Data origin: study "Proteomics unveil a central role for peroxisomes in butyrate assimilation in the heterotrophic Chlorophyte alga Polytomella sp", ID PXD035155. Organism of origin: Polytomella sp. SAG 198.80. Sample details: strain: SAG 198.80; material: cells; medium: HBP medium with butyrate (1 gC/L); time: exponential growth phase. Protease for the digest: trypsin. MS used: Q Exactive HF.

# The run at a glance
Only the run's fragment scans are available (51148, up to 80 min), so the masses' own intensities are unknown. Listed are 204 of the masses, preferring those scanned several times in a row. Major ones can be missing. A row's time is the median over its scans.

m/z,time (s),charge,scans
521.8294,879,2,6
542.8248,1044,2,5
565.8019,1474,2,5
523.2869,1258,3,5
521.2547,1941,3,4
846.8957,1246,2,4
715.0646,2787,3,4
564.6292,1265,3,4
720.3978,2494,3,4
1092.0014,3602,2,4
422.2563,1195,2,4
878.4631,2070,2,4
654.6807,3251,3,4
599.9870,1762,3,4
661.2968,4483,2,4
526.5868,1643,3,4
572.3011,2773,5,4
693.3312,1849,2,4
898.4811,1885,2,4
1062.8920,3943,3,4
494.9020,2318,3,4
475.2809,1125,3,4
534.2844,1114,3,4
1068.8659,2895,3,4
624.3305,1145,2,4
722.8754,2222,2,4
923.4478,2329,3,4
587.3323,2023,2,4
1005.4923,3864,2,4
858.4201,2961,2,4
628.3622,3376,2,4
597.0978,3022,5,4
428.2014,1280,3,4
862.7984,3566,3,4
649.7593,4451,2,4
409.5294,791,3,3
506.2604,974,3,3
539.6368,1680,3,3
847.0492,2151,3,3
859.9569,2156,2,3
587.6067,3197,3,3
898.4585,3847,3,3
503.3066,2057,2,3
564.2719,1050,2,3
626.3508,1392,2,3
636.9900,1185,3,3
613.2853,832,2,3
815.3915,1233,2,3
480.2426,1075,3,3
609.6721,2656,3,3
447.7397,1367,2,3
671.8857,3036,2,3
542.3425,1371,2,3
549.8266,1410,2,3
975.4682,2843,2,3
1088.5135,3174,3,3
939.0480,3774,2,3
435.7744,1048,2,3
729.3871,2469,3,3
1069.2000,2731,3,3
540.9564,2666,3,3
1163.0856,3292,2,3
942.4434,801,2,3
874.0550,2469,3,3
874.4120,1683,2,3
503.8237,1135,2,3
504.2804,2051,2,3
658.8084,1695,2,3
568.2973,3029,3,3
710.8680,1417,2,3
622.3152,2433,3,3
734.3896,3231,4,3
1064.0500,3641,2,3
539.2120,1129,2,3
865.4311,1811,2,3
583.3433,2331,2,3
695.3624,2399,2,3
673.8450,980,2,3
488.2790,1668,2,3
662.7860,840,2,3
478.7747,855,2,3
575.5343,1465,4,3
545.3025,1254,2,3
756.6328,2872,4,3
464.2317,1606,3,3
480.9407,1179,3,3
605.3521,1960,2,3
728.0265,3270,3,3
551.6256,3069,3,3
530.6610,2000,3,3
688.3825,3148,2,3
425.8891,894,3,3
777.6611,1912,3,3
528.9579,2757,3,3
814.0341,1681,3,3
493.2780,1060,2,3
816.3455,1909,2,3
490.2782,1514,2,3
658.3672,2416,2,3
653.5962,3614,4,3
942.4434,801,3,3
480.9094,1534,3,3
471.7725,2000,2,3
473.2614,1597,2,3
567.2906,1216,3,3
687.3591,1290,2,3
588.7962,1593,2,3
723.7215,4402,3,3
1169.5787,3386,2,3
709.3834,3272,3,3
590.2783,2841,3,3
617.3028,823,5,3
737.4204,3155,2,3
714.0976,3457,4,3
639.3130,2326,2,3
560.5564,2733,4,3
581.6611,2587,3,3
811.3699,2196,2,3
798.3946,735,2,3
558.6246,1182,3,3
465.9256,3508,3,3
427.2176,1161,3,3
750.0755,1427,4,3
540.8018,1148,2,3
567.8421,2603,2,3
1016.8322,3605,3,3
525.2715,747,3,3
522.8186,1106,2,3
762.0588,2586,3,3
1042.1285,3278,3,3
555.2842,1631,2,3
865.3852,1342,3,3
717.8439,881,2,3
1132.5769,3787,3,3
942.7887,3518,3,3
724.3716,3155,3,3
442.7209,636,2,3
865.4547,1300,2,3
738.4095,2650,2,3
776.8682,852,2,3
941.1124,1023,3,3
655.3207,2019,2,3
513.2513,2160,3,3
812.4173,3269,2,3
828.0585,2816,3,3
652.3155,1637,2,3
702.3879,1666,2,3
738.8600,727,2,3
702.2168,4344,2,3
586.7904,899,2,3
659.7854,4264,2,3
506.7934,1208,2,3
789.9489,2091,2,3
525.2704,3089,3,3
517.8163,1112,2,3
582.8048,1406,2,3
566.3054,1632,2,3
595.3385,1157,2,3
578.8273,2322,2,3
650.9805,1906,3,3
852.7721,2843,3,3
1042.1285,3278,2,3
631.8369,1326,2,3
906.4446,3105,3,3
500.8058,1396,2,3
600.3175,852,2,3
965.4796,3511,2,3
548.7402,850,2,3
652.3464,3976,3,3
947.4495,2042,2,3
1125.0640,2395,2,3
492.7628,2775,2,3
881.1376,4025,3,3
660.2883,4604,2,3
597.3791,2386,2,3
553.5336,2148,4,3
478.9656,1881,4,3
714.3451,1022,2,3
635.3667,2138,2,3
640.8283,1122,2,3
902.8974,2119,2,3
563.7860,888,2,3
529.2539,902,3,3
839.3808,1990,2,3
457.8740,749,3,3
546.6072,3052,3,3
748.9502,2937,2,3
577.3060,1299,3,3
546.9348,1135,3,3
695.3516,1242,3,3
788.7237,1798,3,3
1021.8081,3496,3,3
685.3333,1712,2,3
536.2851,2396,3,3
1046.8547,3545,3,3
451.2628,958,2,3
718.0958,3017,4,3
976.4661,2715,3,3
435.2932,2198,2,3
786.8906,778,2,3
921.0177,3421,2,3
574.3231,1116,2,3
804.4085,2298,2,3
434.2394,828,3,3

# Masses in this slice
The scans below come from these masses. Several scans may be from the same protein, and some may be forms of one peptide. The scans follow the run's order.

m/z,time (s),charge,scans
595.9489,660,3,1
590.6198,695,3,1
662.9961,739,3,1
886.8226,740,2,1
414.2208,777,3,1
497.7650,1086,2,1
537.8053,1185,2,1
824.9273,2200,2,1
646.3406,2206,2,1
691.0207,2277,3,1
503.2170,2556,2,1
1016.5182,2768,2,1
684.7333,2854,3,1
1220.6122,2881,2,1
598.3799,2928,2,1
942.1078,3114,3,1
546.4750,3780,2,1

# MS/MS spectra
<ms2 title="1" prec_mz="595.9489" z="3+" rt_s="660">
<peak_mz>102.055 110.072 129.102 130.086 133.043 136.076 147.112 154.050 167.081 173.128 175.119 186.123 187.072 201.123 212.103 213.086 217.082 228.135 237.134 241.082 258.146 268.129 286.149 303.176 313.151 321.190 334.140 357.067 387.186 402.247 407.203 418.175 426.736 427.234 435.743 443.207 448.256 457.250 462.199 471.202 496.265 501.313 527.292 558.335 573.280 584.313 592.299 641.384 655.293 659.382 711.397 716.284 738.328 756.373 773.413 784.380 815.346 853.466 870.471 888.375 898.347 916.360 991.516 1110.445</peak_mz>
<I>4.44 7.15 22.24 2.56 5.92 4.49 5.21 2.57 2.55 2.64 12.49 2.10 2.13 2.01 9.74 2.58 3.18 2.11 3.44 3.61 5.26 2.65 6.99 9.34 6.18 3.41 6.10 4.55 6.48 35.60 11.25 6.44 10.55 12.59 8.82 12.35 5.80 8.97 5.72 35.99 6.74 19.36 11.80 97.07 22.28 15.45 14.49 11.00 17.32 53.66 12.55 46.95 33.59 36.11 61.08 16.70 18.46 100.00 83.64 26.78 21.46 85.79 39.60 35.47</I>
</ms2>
Call: SM[+15.9949]VHPSTC[+57.0215]PNTGVVQR
Conf.: 0.99
Annotated peaks: immonium H at 110.072, immonium C(cam) at 133.043, y1 at 175.119, int(PN) at 212.103, int(VQ) at 228.135, int(VH) at 237.134, int(TGV) at 258.146, y2-NH3 at 286.149, y2 at 303.176, int(PNT) at 313.151, y6-H2O 2+ at 321.190, b3 at 334.140, y3 at 402.247, b4-CH4SO at 407.203, y8-H2O 2+ at 426.736, y8-NH3 2+ at 427.234, y8 2+ at 435.743, a4 at 443.207, b4 at 471.202, y4 at 501.313, y5 at 558.335, y6-H2O at 641.384, b6 at 655.293, y6 at 659.382, b7-H2O at 738.328, y7 at 773.413, y8-NH3 at 853.466, y8 at 870.471, b8-H2O at 898.347, b8 at 916.360, b10-NH3 at 1110.445

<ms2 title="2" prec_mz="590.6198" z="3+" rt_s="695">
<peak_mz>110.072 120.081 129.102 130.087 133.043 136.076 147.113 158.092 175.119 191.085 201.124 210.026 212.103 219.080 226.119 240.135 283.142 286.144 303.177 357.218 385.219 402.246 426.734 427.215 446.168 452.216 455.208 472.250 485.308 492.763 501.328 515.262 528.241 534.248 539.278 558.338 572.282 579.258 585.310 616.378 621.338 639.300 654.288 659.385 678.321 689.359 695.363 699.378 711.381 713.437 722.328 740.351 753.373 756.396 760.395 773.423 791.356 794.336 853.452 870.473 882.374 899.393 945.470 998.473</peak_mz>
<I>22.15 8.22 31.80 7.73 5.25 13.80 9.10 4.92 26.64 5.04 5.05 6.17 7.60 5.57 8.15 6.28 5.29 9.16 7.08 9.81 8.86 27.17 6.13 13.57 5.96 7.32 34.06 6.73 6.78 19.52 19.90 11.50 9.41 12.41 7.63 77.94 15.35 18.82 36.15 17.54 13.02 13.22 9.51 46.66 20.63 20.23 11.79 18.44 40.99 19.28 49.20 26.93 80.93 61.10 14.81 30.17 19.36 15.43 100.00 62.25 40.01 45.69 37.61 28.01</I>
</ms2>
Against scan 1, the neutral mass is about 15.99 Da lighter. Shared peaks include scan 1's y1, y2, y3, y5, y6, y7 and y8. Moved by the same mass: that scan's b4 to 455.208.
Call: SMVHPSTC[+57.0215]PNTGVVQR
Conf.: 0.99
Annotated peaks: immonium H at 110.072, immonium C(cam) at 133.043, y1-NH3 at 158.092, y1 at 175.119, a2 at 191.085, int(PN) at 212.103, b2 at 219.080, y2 at 303.177, y3-NH3 at 385.219, y3 at 402.246, y8-H2O 2+ at 426.734, a4 at 427.215, int(PSTC[+57.0215]) at 446.168, b4 at 455.208, b5-H2O at 534.248, y5 at 558.338, y6 at 659.385, b7-H2O at 722.328, y7-NH3 at 756.396, y7 at 773.423, y8-NH3 at 853.452, y8 at 870.473

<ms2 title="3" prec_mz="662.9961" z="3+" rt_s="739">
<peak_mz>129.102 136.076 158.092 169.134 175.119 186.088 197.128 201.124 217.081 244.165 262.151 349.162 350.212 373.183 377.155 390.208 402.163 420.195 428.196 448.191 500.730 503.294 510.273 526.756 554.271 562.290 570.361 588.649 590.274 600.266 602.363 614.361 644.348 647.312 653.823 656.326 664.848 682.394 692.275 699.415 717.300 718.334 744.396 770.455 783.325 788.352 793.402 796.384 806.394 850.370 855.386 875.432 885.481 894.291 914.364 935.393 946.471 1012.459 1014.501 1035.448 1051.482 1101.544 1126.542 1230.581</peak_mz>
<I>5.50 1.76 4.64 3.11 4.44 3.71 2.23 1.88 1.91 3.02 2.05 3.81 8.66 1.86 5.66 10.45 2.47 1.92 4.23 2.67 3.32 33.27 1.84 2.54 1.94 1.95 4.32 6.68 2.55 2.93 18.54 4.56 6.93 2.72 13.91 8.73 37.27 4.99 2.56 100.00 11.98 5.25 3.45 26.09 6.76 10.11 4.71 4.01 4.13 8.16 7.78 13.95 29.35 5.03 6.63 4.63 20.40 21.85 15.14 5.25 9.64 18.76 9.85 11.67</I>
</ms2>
Call: NATDVKQESEDAPVISQR
Conf.: 0.99
Annotated peaks: a2 at 158.092, int(PV-CO) at 169.134, y1 at 175.119, b2 at 186.088, int(PV) at 197.128, int(IS) at 201.124, int(TD) at 217.081, y6 2+ at 350.212, y3-NH3 at 373.183, y3 at 390.208, b4 at 402.163, y4 at 503.294, b11-H2O 2+ at 600.266, y5 at 602.363, y6-NH3 at 682.394, y6 at 699.415, y7 at 770.455, y8 at 885.481, y10 at 1101.544, y11 at 1230.581

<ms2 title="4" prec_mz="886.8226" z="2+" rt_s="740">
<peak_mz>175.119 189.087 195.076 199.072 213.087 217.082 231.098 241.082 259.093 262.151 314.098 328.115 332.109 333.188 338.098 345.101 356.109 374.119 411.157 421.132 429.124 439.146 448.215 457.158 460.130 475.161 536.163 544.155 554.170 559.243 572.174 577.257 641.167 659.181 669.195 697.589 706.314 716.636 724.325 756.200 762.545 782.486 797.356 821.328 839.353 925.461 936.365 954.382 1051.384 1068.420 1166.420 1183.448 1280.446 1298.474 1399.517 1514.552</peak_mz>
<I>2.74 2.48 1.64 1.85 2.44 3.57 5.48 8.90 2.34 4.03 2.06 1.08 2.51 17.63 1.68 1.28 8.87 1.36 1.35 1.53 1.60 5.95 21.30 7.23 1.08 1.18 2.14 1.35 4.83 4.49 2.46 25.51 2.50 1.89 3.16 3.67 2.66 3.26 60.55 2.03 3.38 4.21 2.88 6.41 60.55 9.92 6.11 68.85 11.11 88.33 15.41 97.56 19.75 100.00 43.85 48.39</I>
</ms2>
Call: EEDTDDNDDFEDASR
Conf.: 0.99
Annotated peaks: y1 at 175.119, int(DT-CO) at 189.087, int(DT-H2O) at 199.072, int(DT) at 217.082, a2 at 231.098, b2-H2O at 241.082, b2 at 259.093, y2 at 262.151, int(DTD-H2O) at 314.098, int(DTD) at 332.109, y3 at 333.188, int(DDN) at 345.101, b3-H2O at 356.109, b3 at 374.119, y4 at 448.215, b4-H2O at 457.158, int(DDND) at 460.130, y5-H2O at 559.243, y5 at 577.257, y6-H2O at 706.314, y6 at 724.325, y7 at 839.353, y8-H2O at 936.365, y8 at 954.382, y9 at 1068.420, y10-NH3 at 1166.420, y10 at 1183.448, y11 at 1298.474, y12 at 1399.517, y13 at 1514.552

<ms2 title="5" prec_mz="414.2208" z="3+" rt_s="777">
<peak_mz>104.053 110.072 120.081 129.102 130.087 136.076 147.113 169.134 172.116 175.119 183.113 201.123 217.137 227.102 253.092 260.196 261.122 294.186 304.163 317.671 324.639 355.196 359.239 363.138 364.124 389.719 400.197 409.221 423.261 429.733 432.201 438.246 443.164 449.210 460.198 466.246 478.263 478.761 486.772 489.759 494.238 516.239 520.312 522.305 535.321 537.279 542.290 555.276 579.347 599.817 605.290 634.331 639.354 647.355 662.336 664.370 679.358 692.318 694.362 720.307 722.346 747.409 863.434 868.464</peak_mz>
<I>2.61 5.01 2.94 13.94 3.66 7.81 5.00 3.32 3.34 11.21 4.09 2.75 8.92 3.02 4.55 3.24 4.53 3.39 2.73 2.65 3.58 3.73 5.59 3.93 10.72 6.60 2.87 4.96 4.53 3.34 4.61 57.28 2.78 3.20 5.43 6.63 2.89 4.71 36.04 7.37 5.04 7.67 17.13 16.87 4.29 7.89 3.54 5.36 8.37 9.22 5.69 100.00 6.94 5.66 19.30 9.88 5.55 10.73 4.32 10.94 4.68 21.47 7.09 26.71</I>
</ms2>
Call: IQDHLPQYAR
Conf.: 0.99
Annotated peaks: immonium H at 110.072, immonium Y at 136.076, y1 at 175.119, b5 2+ at 304.163, y5 2+ at 317.671, y3 at 409.221, b4 at 494.238, y4 at 537.279, y9-H2O 2+ at 555.276, y5 at 634.331, y6 at 747.409

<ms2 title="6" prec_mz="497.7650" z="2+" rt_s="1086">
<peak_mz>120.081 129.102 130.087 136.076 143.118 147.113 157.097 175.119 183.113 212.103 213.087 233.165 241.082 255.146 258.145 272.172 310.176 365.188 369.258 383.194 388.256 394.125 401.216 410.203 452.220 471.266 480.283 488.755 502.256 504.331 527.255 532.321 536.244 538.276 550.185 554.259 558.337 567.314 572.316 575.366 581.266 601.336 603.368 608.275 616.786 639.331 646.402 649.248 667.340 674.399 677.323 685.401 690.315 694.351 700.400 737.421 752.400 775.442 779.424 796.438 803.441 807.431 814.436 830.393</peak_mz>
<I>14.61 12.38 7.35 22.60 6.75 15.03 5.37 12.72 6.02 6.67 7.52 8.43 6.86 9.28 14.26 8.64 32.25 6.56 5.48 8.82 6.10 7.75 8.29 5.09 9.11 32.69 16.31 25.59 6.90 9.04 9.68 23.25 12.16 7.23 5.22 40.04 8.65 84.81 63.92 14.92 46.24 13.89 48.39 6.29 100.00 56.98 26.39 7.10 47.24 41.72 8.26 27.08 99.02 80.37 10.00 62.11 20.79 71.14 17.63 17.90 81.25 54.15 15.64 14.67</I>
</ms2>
Call: QEGLSGLYK
Conf.: 0.99
Annotated peaks: y1-H2O at 129.102, y1-NH3 at 130.087, immonium Y at 136.076, y1 at 147.113, b2-NH3 at 241.082, int(GLS) at 258.145, y2 at 310.176, b4-H2O at 410.203, y4 at 480.283, precursor-H2O 2+ at 488.755, b6-H2O at 554.259, y5 at 567.314, b7-H2O at 667.340, y7 at 737.421

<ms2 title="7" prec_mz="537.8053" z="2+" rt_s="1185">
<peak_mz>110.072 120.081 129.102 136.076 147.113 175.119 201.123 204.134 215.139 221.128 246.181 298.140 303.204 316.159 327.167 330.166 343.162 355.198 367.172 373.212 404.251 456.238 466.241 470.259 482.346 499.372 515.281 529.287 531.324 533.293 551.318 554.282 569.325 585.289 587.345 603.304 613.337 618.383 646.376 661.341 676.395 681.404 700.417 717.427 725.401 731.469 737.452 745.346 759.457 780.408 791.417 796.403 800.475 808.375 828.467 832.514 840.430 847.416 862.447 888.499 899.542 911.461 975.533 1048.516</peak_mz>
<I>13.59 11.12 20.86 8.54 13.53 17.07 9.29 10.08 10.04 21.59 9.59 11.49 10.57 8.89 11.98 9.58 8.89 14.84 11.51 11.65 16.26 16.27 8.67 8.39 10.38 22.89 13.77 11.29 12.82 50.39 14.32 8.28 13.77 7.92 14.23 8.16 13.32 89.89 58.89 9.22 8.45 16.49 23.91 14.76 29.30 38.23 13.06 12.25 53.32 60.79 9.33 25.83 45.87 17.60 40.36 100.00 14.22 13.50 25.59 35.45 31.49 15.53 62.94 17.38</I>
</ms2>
Call: VSELIETVGK
Conf.: 0.99
Annotated peaks: y1-H2O at 129.102, y1 at 147.113, y2 at 204.134, b3-H2O at 298.140, y3 at 303.204, int(SEL) at 330.166, y4 at 404.251, y5-H2O at 515.281, y5 at 533.293, y6 at 646.376, y7 at 759.457, y8 at 888.499, y9 at 975.533

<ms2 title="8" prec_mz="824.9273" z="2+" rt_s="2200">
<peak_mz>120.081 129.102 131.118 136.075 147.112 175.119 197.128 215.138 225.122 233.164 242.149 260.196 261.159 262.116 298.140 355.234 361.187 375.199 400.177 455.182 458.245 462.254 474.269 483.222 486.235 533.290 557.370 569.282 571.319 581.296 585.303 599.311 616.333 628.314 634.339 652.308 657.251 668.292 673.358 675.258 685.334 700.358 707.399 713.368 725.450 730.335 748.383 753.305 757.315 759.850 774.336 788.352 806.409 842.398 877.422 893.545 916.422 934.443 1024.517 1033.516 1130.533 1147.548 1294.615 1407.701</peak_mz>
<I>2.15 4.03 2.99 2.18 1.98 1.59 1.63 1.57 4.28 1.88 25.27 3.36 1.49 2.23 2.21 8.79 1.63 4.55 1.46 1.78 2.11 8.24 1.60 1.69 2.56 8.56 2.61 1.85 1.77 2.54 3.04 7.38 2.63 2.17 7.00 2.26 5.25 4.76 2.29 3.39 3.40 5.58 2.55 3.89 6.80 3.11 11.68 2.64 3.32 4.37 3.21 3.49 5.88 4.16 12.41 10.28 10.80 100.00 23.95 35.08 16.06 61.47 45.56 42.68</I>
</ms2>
Call: LQLFNVGENTASDIK
Conf.: 0.99
Annotated peaks: immonium F at 120.081, y1-H2O at 129.102, y1 at 147.112, b2-NH3 at 225.122, int(LF-CO) at 233.164, b2 at 242.149, y2 at 260.196, int(LF) at 261.159, int(FN) at 262.116, b3 at 355.234, int(FNV) at 361.187, int(LFN) at 375.199, y4 at 462.254, int(LFNV) at 474.269, y5 at 533.290, b5-NH3 at 599.311, y6-H2O at 616.333, y6 at 634.339, y7 at 748.383, y8 at 877.422, y9 at 934.443, y10 at 1033.516, y11-NH3 at 1130.533, y11 at 1147.548, y12 at 1294.615, y13 at 1407.701

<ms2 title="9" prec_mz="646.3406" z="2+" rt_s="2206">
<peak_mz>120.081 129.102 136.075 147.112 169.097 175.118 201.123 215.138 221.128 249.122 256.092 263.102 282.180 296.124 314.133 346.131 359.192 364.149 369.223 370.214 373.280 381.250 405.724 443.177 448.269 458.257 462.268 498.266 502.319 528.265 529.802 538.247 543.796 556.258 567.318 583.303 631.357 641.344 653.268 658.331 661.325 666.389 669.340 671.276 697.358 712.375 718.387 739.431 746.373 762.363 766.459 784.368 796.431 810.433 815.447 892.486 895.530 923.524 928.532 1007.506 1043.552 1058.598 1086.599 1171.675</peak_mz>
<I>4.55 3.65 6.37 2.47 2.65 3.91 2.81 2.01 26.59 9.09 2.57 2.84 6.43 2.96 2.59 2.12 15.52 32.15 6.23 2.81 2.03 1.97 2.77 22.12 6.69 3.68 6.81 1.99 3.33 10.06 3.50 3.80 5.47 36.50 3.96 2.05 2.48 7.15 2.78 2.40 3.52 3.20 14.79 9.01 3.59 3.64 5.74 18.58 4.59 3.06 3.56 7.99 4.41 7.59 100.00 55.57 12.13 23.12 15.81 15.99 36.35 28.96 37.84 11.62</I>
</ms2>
Call: TFDLPSEEIIK
Conf.: 0.99
Annotated peaks: immonium F at 120.081, y1-H2O at 129.102, y1 at 147.112, a2 at 221.128, b2 at 249.122, int(PSE-H2O) at 296.124, int(PSE) at 314.133, b3 at 364.149, y3 at 373.280, int(PSEE) at 443.177, y4 at 502.319, int(PSEEI) at 556.258, y5 at 631.357, b6 at 661.325, int(PSEEII) at 669.340, y6 at 718.387, y7 at 815.447, y8 at 928.532, y9 at 1043.552

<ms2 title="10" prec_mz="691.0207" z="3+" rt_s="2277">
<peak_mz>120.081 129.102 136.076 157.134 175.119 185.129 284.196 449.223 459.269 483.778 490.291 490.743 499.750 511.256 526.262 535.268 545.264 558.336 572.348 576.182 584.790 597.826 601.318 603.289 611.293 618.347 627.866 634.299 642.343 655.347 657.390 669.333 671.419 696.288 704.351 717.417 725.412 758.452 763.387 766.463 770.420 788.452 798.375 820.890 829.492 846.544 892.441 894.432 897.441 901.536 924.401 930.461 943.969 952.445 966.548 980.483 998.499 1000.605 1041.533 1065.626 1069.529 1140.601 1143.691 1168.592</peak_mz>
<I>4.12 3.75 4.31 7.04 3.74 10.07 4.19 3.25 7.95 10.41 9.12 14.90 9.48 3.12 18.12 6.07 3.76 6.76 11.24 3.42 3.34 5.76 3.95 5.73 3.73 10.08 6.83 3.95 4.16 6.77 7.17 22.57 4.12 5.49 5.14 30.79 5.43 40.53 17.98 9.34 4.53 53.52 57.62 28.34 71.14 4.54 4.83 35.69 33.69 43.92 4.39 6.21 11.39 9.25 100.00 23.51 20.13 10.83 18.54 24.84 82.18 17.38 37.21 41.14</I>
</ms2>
Call: ALVFDSEDEVHASLVAAAAR
Conf.: 0.99
Annotated peaks: immonium F at 120.081, a2 at 157.134, y1 at 175.119, b2 at 185.129, b3 at 284.196, y5 at 459.269, y10 2+ at 483.778, y6 at 558.336, y13 2+ at 655.347, y7 at 671.419, y8 at 758.452, y15 2+ at 763.387, y16 2+ at 820.890, y9 at 829.492, y17 2+ at 894.432, y18 2+ at 943.969, y10 at 966.548, y11 at 1065.626

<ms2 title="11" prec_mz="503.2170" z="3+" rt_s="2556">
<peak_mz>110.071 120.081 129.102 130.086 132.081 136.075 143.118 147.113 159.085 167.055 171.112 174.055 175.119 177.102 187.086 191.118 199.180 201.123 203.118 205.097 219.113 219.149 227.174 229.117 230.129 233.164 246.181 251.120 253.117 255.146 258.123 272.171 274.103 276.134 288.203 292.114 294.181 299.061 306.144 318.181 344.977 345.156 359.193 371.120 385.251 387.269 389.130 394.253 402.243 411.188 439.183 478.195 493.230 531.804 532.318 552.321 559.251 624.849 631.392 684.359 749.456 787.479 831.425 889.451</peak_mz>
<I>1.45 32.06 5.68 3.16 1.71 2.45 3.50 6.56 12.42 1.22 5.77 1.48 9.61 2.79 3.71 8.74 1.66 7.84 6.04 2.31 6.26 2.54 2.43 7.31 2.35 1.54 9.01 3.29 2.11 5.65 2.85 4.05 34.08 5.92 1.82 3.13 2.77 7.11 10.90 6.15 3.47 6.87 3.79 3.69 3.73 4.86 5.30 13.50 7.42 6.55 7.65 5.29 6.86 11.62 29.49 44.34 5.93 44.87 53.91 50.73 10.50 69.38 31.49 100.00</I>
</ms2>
Call: no confident match

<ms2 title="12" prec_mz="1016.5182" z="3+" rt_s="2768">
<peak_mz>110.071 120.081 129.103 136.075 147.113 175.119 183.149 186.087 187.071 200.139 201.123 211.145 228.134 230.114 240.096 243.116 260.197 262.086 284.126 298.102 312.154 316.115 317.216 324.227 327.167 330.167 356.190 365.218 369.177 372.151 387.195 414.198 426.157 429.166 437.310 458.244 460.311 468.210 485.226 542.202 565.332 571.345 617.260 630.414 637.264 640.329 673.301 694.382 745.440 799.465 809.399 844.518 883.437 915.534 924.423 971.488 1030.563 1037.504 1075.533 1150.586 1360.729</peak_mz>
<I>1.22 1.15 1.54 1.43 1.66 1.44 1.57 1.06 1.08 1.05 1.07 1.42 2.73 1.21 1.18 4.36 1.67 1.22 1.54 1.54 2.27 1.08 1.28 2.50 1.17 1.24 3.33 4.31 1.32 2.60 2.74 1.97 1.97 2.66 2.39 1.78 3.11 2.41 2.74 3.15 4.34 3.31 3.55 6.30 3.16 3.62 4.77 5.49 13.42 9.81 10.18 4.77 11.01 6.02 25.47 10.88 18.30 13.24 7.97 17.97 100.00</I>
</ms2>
Call: unidentified

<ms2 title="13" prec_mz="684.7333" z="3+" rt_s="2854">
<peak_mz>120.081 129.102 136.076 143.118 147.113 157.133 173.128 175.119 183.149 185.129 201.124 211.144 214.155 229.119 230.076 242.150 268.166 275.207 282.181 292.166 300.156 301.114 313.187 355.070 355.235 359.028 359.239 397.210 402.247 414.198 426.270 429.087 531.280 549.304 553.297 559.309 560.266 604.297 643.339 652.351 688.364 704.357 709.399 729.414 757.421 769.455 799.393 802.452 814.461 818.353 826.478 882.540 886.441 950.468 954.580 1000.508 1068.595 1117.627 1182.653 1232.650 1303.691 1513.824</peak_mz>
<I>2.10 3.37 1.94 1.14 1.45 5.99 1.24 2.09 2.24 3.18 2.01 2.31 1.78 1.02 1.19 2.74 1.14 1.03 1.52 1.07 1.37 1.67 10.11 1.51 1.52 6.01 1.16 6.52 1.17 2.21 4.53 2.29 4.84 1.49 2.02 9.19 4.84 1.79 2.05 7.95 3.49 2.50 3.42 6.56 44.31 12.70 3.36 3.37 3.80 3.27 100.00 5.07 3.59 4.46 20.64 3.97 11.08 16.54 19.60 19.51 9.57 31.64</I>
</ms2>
Call: AIQLIPLADYKPAVAEALR
Conf.: 0.99
Annotated peaks: immonium Y at 136.076, a2 at 157.133, y1 at 175.119, int(IP-CO) at 183.149, b2 at 185.129, int(IP) at 211.144, int(IQ-CO) at 214.155, int(IQ) at 242.150, int(PAV) at 268.166, int(PLA) at 282.181, int(YK) at 292.166, int(LAD) at 300.156, b3 at 313.187, int(IQL) at 355.235, y3 at 359.239, int(PLAD) at 397.210, b4 at 426.270, y5 at 559.309, int(PLADY) at 560.266, y12-H2O 2+ at 643.339, y12 2+ at 652.351, int(PLADYK) at 688.364, y7 at 729.414, y14 2+ at 757.421, y8 at 826.478, y9 at 954.580, y10 at 1117.627, y11 at 1232.650, y12 at 1303.691, y14 at 1513.824

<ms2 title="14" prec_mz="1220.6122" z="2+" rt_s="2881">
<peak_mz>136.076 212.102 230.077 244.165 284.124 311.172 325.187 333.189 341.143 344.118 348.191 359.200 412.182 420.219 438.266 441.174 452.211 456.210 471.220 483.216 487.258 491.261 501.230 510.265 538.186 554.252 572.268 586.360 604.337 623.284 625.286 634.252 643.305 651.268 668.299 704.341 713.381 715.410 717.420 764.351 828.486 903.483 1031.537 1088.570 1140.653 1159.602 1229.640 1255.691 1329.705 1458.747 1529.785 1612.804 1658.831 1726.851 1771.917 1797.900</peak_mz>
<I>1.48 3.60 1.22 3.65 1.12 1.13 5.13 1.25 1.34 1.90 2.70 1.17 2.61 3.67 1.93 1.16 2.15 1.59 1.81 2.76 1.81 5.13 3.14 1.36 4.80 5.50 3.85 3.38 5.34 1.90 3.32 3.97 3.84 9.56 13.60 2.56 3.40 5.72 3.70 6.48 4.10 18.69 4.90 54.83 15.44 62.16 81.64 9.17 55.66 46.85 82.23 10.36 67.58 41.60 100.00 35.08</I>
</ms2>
Call: ATAADAAAAGGGGQDDQALIENLLAR
Conf.: 0.90
Annotated peaks: b5-H2O at 412.182, b6-H2O at 483.216, b6 at 501.230, b7-H2O at 554.252, b7 at 572.268, y5 at 586.360, b8-H2O at 625.286, b8 at 643.305, y6 at 715.410, y7 at 828.486, y10 at 1140.653, y11 at 1255.691, y15 at 1612.804, y17 at 1726.851, y18 at 1797.900

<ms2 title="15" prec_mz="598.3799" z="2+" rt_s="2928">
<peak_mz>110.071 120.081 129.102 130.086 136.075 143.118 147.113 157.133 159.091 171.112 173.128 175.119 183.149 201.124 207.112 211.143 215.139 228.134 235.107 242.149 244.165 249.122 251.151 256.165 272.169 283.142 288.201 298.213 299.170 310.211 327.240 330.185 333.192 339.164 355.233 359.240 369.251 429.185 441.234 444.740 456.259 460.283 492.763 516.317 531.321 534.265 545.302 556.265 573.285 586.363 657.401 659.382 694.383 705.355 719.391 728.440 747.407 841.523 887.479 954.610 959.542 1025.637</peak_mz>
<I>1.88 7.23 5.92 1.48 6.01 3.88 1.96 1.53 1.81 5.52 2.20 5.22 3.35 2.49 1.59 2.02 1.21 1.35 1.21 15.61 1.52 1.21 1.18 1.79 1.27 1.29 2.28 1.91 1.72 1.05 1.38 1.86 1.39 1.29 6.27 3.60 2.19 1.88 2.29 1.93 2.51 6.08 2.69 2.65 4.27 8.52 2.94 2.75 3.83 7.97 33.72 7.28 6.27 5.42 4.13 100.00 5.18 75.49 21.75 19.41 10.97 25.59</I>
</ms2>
Call: AVALIAAINAIR
Conf.: 0.99
Annotated peaks: a2 at 143.118, b2 at 171.112, y1 at 175.119, int(IN) at 228.134, b3 at 242.149, int(IAA) at 256.165, y2 at 288.201, int(ALI) at 298.213, int(AIN) at 299.170, a4 at 327.240, b4 at 355.233, y3 at 359.240, int(ALIA) at 369.251, y4-NH3 at 456.259, y5 at 586.363, y6 at 657.401, y7 at 728.440, y8 at 841.523, y9 at 954.610, y10 at 1025.637

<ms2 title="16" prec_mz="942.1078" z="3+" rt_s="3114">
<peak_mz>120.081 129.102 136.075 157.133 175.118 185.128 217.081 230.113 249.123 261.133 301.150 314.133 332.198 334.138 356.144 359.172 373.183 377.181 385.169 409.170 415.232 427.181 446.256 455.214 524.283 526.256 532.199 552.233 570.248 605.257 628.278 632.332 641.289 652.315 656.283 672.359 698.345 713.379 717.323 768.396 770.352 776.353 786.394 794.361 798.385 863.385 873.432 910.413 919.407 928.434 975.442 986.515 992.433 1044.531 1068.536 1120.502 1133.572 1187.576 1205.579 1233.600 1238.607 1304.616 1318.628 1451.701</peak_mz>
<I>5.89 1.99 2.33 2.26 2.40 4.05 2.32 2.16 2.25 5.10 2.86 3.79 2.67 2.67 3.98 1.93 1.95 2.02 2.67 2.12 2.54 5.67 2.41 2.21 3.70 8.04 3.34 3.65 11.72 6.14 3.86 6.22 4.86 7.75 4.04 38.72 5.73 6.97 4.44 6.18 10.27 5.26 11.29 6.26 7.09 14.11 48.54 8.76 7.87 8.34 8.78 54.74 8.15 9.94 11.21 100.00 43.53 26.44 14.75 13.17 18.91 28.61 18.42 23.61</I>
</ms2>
Call: SEFEGMLEQAPSEANAFLSNPEEVAK
Conf.: 0.90
Annotated peaks: immonium F at 120.081, y1-H2O at 129.102, b2 at 217.081, int(PSE) at 314.133, int(AFL) at 332.198, int(FEG) at 334.138, int(PEE) at 356.144, int(APSE) at 385.169, y4 at 446.256, int(PEEV) at 455.214, b5-H2O at 532.199, int(PSEANA) at 570.248, y6 at 672.359, y7-H2O at 768.396, y7 at 786.394, y8 at 873.432, y9 at 986.515, y10 at 1133.572, y11-NH3 at 1187.576, y24 2+ at 1304.616

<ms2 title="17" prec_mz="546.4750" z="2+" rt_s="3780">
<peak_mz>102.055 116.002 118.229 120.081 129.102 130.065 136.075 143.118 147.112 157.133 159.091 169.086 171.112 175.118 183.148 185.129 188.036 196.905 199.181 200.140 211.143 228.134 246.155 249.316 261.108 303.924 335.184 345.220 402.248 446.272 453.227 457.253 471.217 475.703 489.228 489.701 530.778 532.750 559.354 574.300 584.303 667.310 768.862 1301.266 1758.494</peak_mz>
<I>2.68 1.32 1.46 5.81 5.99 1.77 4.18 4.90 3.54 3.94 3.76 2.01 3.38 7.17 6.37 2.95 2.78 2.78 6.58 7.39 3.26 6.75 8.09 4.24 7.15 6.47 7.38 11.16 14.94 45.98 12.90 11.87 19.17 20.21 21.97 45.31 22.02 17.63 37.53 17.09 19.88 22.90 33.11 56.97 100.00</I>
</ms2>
Call: no reliable match

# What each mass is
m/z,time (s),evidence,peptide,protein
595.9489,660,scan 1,SM[+15.9949]VHPSTC[+57.0215]PNTGVVQR,Mitochondrial processing peptidase (A0A7S0YIH8)
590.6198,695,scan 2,SMVHPSTC[+57.0215]PNTGVVQR,Mitochondrial processing peptidase (A0A7S0YIH8)
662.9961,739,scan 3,NATDVKQESEDAPVISQR,Uncharacterized protein (A0A7S0V771)
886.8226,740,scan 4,EEDTDDNDDFEDASR,Translocon-associated protein subunit alpha (A0A7S0V245)
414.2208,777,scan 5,IQDHLPQYAR,Translocon-associated protein subunit alpha (A0A7S0V245)
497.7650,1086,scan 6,QEGLSGLYK,Uncharacterized protein (A0A7S0UVS8)
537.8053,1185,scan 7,VSELIETVGK,Ubiquitin-activating enzyme E1 C-terminal domain-containing protein (A0A7S0Y9F7)
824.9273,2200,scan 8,LQLFNVGENTASDIK,Translocon-associated protein subunit alpha (A0A7S0V245)
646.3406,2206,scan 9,TFDLPSEEIIK,Mitochondrial processing peptidase (A0A7S0YIH8)
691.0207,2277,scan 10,ALVFDSEDEVHASLVAAAAR,Ubiquitin-activating enzyme E1 C-terminal domain-containing protein (A0A7S0Y9F7)
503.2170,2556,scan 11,not assigned,-
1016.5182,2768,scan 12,not assigned,-
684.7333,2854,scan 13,AIQLIPLADYKPAVAEALR,Uncharacterized protein (A0A7S0V771)
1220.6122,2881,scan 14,ATAADAAAAGGGGQDDQALIENLLAR,Ubiquitin-activating enzyme E1 C-terminal domain-containing protein (A0A7S0Y9F7)
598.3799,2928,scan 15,AVALIAAINAIR,Uncharacterized protein (A0A7S0UVS8)
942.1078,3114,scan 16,SEFEGMLEQAPSEANAFLSNPEEVAK,Ubiquitin-activating enzyme E1 C-terminal domain-containing protein (A0A7S0Y9F7)
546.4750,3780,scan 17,not assigned,-

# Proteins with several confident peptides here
- Scans 1, 2 and 9: 2 peptides of Mitochondrial processing peptidase (PPAR00522_LOCUS13344, A0A7S0YIH8, Polytomella parva). These scans cover residues 731-741 and 788-803 of its 1301 residues.
- Scans 3 and 13: 2 peptides of Uncharacterized protein (PPAR00522_LOCUS11924, A0A7S0V771, Polytomella parva). These scans cover residues 174-192 and 243-260 of its 368 residues.
- Scans 4, 5 and 8: 3 peptides of Translocon-associated protein subunit alpha (PPAR00522_LOCUS13544, A0A7S0V245, Polytomella parva). These scans cover residues 27-41 and 65-89 of its 222 residues.
- Scans 6 and 15: 2 peptides of Uncharacterized protein (PPAR00522_LOCUS6959, A0A7S0UVS8, Polytomella parva). These scans cover residues 310-318 and 406-417 of its 418 residues.
- Scans 7, 10, 14 and 16: 4 peptides of Ubiquitin-activating enzyme E1 C-terminal domain-containing protein (PPAR00522_LOCUS579, A0A7S0Y9F7, Polytomella parva). These scans cover residues 152-177, 254-273, 320-345 and 524-533 of its 569 residues.